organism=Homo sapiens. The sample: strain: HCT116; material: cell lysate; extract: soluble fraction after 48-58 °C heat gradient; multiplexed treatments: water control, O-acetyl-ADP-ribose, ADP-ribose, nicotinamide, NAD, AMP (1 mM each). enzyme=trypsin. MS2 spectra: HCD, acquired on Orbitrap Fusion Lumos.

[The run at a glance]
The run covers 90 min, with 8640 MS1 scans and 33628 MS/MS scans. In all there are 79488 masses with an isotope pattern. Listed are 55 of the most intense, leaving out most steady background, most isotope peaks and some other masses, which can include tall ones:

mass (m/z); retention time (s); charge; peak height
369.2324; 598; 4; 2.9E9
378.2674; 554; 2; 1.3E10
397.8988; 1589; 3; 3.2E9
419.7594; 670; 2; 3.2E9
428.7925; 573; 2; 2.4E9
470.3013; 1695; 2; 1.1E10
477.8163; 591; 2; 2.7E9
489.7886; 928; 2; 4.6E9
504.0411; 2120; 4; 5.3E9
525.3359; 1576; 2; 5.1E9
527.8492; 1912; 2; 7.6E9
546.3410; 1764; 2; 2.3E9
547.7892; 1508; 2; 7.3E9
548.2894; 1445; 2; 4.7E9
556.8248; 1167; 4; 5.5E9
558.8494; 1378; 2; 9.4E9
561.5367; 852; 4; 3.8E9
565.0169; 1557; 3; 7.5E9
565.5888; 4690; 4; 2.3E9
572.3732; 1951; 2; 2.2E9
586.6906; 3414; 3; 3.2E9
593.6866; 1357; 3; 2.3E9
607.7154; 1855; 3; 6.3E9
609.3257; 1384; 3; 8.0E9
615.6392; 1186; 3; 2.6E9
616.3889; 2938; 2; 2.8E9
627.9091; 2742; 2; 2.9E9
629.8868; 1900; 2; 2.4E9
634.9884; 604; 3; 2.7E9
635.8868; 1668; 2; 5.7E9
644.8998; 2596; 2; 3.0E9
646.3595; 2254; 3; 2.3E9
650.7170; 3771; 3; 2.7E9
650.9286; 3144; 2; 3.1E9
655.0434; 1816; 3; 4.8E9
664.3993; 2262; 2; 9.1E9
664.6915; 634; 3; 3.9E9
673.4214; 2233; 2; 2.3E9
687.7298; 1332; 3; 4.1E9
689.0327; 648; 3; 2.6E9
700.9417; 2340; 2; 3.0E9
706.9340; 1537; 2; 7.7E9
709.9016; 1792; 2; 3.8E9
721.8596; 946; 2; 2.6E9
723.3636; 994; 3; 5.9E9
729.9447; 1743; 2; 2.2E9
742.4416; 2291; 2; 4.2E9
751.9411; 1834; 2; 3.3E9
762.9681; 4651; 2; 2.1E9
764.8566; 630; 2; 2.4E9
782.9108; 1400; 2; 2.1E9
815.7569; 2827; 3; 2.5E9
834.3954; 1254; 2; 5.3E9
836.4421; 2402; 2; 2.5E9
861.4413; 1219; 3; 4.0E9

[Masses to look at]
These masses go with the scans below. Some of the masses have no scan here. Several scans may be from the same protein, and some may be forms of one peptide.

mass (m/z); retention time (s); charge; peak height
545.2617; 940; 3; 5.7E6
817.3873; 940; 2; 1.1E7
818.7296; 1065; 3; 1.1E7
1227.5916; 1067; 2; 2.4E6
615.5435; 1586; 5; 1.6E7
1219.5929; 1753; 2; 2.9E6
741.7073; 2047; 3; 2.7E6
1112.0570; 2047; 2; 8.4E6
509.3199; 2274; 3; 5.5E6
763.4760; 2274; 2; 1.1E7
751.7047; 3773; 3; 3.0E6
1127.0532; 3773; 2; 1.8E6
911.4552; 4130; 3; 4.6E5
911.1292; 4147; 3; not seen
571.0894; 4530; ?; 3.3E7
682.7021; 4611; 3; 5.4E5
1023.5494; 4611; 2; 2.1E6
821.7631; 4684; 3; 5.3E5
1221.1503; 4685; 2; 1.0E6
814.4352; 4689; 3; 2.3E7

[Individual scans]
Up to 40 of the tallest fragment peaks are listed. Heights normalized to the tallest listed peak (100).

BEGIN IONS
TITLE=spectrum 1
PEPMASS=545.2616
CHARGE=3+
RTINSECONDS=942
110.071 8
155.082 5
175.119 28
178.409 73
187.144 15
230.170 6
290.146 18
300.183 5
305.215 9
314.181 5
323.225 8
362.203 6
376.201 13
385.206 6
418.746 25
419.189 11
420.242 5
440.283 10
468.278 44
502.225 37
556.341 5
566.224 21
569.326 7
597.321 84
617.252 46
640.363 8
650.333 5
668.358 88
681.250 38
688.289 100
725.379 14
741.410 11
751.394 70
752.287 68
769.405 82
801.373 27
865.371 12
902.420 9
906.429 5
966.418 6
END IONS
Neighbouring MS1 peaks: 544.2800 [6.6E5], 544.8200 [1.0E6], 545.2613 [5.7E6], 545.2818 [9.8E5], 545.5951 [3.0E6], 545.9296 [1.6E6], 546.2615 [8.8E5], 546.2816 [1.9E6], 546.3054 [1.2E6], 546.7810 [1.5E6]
What each peak is: 175.119 = y1; 290.146 = y2; 419.189 = y3; 566.224 = y4; 681.250 = y5; 752.287 = y6; 865.371 = y7; 966.418 = y8; 468.278 = b1; 597.321 = b2; 668.358 = b3; 769.405 = b4; 502.225 = y4-CH4SO; 617.252 = y5-CH4SO; 688.289 = y6-CH4SO; 801.373 = y7-CH4SO; 902.420 = y8-CH4SO; 751.394 = b4-H2O; 440.283 = a1; 569.326 = a2; 640.363 = a3; 741.410 = a4; 305.215 = cleaved tag
Interpretation: [+304.2071]-YEATIADM[+15.9949]EDR (confidence 99%)
Source protein: Myosin-14 (MYH14, Q7Z406)

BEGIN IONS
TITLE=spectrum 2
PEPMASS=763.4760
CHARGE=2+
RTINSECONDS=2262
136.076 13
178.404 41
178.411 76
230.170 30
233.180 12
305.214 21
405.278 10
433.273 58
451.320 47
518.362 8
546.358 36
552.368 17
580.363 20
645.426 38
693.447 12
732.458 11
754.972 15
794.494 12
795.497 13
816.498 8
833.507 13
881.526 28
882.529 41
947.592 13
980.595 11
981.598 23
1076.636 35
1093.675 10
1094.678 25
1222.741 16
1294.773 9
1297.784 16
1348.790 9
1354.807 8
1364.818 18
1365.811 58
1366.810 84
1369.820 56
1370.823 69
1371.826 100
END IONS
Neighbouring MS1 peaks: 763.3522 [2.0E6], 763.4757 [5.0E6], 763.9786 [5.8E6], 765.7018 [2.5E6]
What each peak is: 451.320 = y1; 580.363 = y2; 693.447 = y3; 794.494 = y4; 881.526 = y5; 980.595 = y6; 1093.675 = y7; 433.273 = b1; 546.358 = b2; 645.426 = b3; 732.458 = b4; 833.507 = b5; 405.278 = a1; 518.362 = a2; 305.214 = cleaved tag
Interpretation: [+304.2071]-QLVSTLEK[+304.2071] (confidence 99%)
Source protein: Myosin-14 (MYH14, Q7Z406)

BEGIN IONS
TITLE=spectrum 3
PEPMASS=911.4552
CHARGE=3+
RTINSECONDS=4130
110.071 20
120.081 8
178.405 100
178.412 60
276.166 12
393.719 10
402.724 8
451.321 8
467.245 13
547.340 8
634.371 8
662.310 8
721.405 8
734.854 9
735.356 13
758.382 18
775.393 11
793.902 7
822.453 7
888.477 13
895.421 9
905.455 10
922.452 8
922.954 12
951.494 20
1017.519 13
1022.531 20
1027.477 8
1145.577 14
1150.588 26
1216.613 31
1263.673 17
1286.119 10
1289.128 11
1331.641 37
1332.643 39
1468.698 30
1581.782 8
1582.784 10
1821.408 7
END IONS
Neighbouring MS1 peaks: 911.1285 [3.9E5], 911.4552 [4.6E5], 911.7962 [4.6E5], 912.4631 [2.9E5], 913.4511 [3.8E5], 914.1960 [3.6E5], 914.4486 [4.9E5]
What each peak is: 276.166 = y2; 662.310 = y5; 775.393 = y6; 888.477 = y7; 1017.519 = y8; 1145.577 = y9; 1216.613 = y10; 1331.641 = y11; 1468.698 = y12; 734.854 = y12^2; 1581.782 = y13; 547.340 = b2; 634.371 = b3; 721.405 = b4; 822.453 = b5; 951.494 = b6; 1022.531 = b7; 1150.588 = b8; 1263.673 = b9; 758.382 = b11^2; 793.902 = b12^2; 922.452 = b14^2; 905.455 = prec-NH3^3; 110.071 = imm. H; 735.356 = y12^2 isotope; 922.954 = b14^2 isotope; 1332.643 = y11 isotope; 1582.784 = y13 isotope
Interpretation: [+304.2071]-ELSSTEAQLHDAQELLQEETR selected as M+1 (confidence 90%)
Source protein: Myosin-14 (MYH14, Q7Z406)

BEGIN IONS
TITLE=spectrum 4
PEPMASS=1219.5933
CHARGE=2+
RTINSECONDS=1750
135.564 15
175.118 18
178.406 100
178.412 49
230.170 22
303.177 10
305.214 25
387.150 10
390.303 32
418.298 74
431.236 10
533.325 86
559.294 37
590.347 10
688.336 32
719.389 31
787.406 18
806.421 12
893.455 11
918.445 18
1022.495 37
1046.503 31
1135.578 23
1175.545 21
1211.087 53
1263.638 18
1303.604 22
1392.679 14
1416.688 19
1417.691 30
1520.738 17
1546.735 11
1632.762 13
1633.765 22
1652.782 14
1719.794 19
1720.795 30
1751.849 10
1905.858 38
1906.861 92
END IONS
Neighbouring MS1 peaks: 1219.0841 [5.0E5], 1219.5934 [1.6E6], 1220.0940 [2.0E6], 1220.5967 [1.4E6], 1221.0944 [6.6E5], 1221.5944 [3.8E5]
What each peak is: 175.118 = y1; 303.177 = y2; 431.236 = y3; 559.294 = y4; 688.336 = y5; 787.406 = y6; 918.445 = y7; 1046.503 = y8; 1175.545 = y9; 1303.604 = y10; 1416.688 = y11; 1632.762 = y13; 1719.794 = y14; 1905.858 = y16; 418.298 = b1; 533.325 = b2; 590.347 = b3; 719.389 = b4; 806.421 = b5; 893.455 = b6; 1022.495 = b7; 1135.578 = b8; 1263.638 = b9; 1392.679 = b10; 1520.738 = b11; 1633.765 = b12-H2O; 390.303 = a1; 1211.087 = prec-NH3^2; 305.214 = cleaved tag; 1417.691 = y11 isotope; 1720.795 = y14 isotope
Interpretation: [+304.2071]-LDGESSELQEQMVEQQQR (confidence 99%)
Source protein: Myosin-14 (MYH14, Q7Z406)

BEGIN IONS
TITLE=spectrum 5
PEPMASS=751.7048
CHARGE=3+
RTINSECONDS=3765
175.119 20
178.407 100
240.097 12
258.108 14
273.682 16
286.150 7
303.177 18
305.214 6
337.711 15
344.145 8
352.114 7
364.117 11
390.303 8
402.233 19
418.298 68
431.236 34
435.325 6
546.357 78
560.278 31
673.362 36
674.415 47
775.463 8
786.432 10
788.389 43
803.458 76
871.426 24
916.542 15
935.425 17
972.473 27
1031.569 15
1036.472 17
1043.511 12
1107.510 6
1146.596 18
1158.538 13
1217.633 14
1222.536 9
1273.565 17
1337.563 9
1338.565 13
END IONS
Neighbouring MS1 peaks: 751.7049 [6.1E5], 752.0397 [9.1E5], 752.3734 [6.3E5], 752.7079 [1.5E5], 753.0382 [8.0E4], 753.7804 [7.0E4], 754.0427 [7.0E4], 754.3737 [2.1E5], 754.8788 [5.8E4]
What each peak is: 175.119 = y1; 303.177 = y2; 431.236 = y3; 560.278 = y4; 673.362 = y5; 788.389 = y6; 935.425 = y7; 1036.472 = y8; 1107.510 = y9; 1222.536 = y10; 1337.563 = y11; 418.298 = b1; 546.357 = b2; 674.415 = b3; 803.458 = b4; 916.542 = b5; 1031.569 = b6; 1146.596 = b7; 1217.633 = b8; 286.150 = y2-NH3; 871.426 = y7-CH4SO; 972.473 = y8-CH4SO; 1043.511 = y9-CH4SO; 1158.538 = y10-CH4SO; 1273.565 = y11-CH4SO; 786.432 = b4-NH3; 390.303 = a1; 775.463 = a4; 240.097 = int. QE-H2O; 258.108 = int. QE; 344.145 = int. LDD; 364.117 = int. TM[+15.9949]D; 305.214 = cleaved tag; 1338.565 = y11 isotope
Interpretation: [+304.2071]-LQQELDDATM[+15.9949]DLEQQR (confidence 99%)
Source protein: Myosin-14 (MYH14, Q7Z406)

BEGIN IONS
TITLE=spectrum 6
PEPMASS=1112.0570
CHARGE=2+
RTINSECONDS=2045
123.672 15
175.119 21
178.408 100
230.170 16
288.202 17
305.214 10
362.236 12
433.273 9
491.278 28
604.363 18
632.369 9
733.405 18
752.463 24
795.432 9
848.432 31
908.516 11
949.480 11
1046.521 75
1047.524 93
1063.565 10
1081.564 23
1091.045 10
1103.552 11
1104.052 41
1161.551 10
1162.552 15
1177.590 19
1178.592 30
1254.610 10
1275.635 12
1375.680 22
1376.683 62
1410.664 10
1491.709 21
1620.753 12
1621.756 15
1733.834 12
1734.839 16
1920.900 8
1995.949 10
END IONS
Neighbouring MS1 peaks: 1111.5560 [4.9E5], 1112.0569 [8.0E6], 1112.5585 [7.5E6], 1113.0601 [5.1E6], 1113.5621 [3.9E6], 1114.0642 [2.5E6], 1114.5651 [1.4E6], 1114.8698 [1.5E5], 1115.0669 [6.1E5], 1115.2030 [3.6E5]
What each peak is: 175.119 = y1; 288.202 = y2; 1046.521 = y9; 1161.551 = y10; 1375.680 = y12; 362.236 = b1; 491.278 = b2; 604.363 = b3; 733.405 = b4; 848.432 = b5; 949.480 = b6; 1177.590 = b8; 1103.552 = prec-NH3^2; 305.214 = cleaved tag; 1047.524 = y9 isotope
Interpretation: [+304.2071]-GELEDTLDSTNAQQELR (confidence 99%)
Source protein: Myosin-14 (MYH14, Q7Z406)

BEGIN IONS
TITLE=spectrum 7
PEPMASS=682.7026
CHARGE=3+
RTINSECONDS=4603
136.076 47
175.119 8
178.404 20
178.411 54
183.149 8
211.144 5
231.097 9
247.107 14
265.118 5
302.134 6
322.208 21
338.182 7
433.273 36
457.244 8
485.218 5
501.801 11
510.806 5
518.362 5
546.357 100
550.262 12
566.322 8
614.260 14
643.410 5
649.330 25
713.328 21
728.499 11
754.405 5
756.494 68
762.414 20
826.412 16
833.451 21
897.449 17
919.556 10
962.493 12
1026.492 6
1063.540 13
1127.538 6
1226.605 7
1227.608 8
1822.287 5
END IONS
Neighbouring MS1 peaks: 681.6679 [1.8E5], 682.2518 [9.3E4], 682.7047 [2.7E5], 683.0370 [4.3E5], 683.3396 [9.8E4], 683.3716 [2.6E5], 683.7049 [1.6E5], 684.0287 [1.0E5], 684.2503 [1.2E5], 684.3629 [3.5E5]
What each peak is: 175.119 = y1; 338.182 = y2; 485.218 = y3; 614.260 = y4; 713.328 = y5; 826.412 = y6; 897.449 = y7; 1026.492 = y8; 1127.538 = y9; 433.273 = b1; 546.357 = b2; 643.410 = b3; 756.494 = b4; 919.556 = b5; 550.262 = y4-CH4SO; 649.330 = y5-CH4SO; 762.414 = y6-CH4SO; 833.451 = y7-CH4SO; 962.493 = y8-CH4SO; 1063.540 = y9-CH4SO; 1226.605 = y10-CH4SO; 518.362 = a2; 728.499 = a4; 183.149 = int. LP-CO; 211.144 = int. LP; 231.097 = int. TE; 247.107 = int. YT-H2O; 265.118 = int. YT; 302.134 = int. TEA; 136.076 = imm. Y; 1227.608 = y10-CH4SO isotope
Interpretation: [+304.2071]-QLPIYTEAIVEM[+15.9949]YR (confidence 99%)
Source protein: Myosin-14 (MYH14, Q7Z406)

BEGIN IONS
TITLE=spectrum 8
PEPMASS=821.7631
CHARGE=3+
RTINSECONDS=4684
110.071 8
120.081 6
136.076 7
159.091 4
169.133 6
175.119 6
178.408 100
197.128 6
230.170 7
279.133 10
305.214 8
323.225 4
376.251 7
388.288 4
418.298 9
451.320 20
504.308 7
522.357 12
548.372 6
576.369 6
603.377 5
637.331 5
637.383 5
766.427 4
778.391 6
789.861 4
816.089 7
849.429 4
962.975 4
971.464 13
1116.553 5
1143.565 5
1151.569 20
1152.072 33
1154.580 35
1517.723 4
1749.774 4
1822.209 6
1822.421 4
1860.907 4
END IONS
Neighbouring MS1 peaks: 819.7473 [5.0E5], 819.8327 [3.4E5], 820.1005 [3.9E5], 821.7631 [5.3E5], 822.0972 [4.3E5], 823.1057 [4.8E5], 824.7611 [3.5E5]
What each peak is: 451.320 = y1; 522.357 = y2; 637.383 = y3; 766.427 = y4; 637.331 = y9^2; 1517.723 = y11; 1860.907 = y14; 376.251 = b1; 504.308 = b2; 603.377 = b3; 816.089 = prec-NH3^3; 305.214 = cleaved tag
Interpretation: [+304.2071]-AQVTELEDELTAAEDAK[+304.2071], carrying a sodium ion in place of a proton (+21.982 Da) at an undetermined site (confidence 90%)
Source protein: Myosin-14 (MYH14, Q7Z406)

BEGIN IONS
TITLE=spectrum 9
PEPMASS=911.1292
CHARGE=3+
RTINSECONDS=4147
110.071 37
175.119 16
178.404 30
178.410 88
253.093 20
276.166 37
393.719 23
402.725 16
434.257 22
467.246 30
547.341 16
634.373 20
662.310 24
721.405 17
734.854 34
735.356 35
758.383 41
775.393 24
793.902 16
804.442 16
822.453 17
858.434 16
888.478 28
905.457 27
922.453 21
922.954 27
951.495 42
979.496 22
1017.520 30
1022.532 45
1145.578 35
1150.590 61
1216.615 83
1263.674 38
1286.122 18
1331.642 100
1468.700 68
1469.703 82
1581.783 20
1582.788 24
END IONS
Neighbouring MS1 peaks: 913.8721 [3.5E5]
What each peak is: 175.119 = y1; 276.166 = y2; 662.310 = y5; 775.393 = y6; 888.478 = y7; 1017.520 = y8; 1145.578 = y9; 1216.615 = y10; 1331.642 = y11; 1468.700 = y12; 734.854 = y12^2; 1581.783 = y13; 434.257 = b1; 547.341 = b2; 634.373 = b3; 721.405 = b4; 822.453 = b5; 951.495 = b6; 1022.532 = b7; 1150.590 = b8; 1263.674 = b9; 758.383 = b11^2; 793.902 = b12^2; 922.453 = b14^2; 804.442 = b5-H2O; 905.457 = prec-NH3^3; 253.093 = int. HD; 110.071 = imm. H; 735.356 = y12^2 isotope; 922.954 = b14^2 isotope; 1469.703 = y12 isotope; 1582.788 = y13 isotope
Interpretation: [+304.2071]-ELSSTEAQLHDAQELLQEETR (confidence 99%)
Source protein: Myosin-14 (MYH14, Q7Z406)

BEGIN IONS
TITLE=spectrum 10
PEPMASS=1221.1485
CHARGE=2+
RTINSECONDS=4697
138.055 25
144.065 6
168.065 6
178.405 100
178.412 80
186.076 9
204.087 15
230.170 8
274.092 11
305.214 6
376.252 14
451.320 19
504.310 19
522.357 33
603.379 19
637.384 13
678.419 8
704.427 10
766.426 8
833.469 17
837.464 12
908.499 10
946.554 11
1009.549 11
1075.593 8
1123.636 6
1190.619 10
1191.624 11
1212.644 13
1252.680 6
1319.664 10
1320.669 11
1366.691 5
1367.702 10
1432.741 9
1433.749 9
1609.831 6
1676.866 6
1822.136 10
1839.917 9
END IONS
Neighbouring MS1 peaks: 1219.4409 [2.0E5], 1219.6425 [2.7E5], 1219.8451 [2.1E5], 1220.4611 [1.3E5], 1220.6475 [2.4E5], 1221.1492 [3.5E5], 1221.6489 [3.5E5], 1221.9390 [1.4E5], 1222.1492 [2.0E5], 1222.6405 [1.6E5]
Relative to scan 8, this peptide measures about 21.99 Da lighter. Shared peaks include scan 8's b1, b2, b3, y1, y2, y3 and y4.
What each peak is: 451.320 = y1; 522.357 = y2; 637.384 = y3; 766.426 = y4; 837.464 = y5; 908.499 = y6; 1009.549 = y7; 1366.691 = y10; 376.252 = b1; 504.310 = b2; 603.379 = b3; 704.427 = b4; 833.469 = b5; 946.554 = b6; 1075.593 = b7; 1190.619 = b8; 1319.664 = b9; 1432.741 = b10; 1212.644 = prec-NH3^2; 305.214 = cleaved tag; 1191.624 = b8 isotope; 1320.669 = b9 isotope; 1433.749 = b10 isotope
Interpretation: [+304.2071]-AQVTELEDELTAAEDAK[+304.2071] (confidence 99%)
Source protein: Myosin-14 (MYH14, Q7Z406)

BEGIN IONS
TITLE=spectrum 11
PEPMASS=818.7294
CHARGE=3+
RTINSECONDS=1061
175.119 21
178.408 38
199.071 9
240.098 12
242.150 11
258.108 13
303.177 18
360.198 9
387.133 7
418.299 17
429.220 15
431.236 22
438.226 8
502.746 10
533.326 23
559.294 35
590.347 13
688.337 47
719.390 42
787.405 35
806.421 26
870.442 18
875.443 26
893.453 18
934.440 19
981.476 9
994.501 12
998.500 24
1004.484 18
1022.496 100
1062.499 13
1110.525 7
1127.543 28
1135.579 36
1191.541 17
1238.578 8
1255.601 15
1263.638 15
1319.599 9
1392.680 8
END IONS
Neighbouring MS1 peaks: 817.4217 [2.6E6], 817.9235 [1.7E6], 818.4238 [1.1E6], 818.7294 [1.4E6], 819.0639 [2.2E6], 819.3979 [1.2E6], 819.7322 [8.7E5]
Against scan 4, this peptide measures about 15.99 Da heavier. Recurring here: that scan's b9, b10, y1, y2, y3, y4, y5 and y6. Shifted by that mass: that scan's y7 to 934.440, y8 to 1062.499, y9 to 1191.541, y10 to 1319.599.
What each peak is: 175.119 = y1; 303.177 = y2; 431.236 = y3; 559.294 = y4; 688.337 = y5; 787.405 = y6; 934.440 = y7; 1062.499 = y8; 1191.541 = y9; 1319.599 = y10; 418.299 = b1; 533.326 = b2; 590.347 = b3; 719.390 = b4; 806.421 = b5; 893.453 = b6; 1022.496 = b7; 1135.579 = b8; 1263.638 = b9; 1392.680 = b10; 870.442 = y7-CH4SO; 998.500 = y8-CH4SO; 1127.543 = y9-CH4SO; 1255.601 = y10-CH4SO; 875.443 = b6-H2O; 1004.484 = b7-H2O; 994.501 = a7; 240.098 = int. QE-H2O; 242.150 = int. LQ; 258.108 = int. QE
Interpretation: [+304.2071]-LDGESSELQEQM[+15.9949]VEQQQR (confidence 99%)
Source protein: Myosin-14 (MYH14, Q7Z406)

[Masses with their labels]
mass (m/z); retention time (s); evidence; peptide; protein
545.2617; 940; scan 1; [+304.2071]-YEATIADM[+15.9949]EDR; MYH14
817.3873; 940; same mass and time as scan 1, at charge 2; [+304.2071]-YEATIADM[+15.9949]EDR; MYH14
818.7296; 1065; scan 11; [+304.2071]-LDGESSELQEQM[+15.9949]VEQQQR; MYH14
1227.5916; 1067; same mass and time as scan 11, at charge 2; [+304.2071]-LDGESSELQEQM[+15.9949]VEQQQR; MYH14
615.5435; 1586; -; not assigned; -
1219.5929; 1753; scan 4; [+304.2071]-LDGESSELQEQMVEQQQR; MYH14
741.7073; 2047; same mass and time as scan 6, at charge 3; [+304.2071]-GELEDTLDSTNAQQELR; MYH14
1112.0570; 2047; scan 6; [+304.2071]-GELEDTLDSTNAQQELR; MYH14
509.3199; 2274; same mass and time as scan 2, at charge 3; [+304.2071]-QLVSTLEK[+304.2071]; MYH14
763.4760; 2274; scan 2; [+304.2071]-QLVSTLEK[+304.2071]; MYH14
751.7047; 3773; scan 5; [+304.2071]-LQQELDDATM[+15.9949]DLEQQR; MYH14
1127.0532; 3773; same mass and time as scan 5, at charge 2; [+304.2071]-LQQELDDATM[+15.9949]DLEQQR; MYH14
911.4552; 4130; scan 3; [+304.2071]-ELSSTEAQLHDAQELLQEETR selected as M+1; MYH14
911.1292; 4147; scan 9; [+304.2071]-ELSSTEAQLHDAQELLQEETR; MYH14
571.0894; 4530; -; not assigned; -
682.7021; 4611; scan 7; [+304.2071]-QLPIYTEAIVEM[+15.9949]YR; MYH14
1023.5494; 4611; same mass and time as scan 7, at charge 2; [+304.2071]-QLPIYTEAIVEM[+15.9949]YR; MYH14
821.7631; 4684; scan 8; [+304.2071]-AQVTELEDELTAAEDAK[+304.2071] plus a sodium ion in place of a proton (+21.982 Da), site not determined; MYH14
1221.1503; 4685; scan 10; [+304.2071]-AQVTELEDELTAAEDAK[+304.2071]; MYH14
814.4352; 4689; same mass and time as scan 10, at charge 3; [+304.2071]-AQVTELEDELTAAEDAK[+304.2071]; MYH14

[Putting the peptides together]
- Scans 1, 2, 3, 4, 5, 6, 7, 8, 9, 10 and 11: 8 peptides of Myosin-14 (MYH14, Q7Z406). These scans cover residues 150-163, 1049-1059, 1077-1094, 1170-1186, 1326-1346, 1442-1465 and 1563-1579 of its 1995 residues.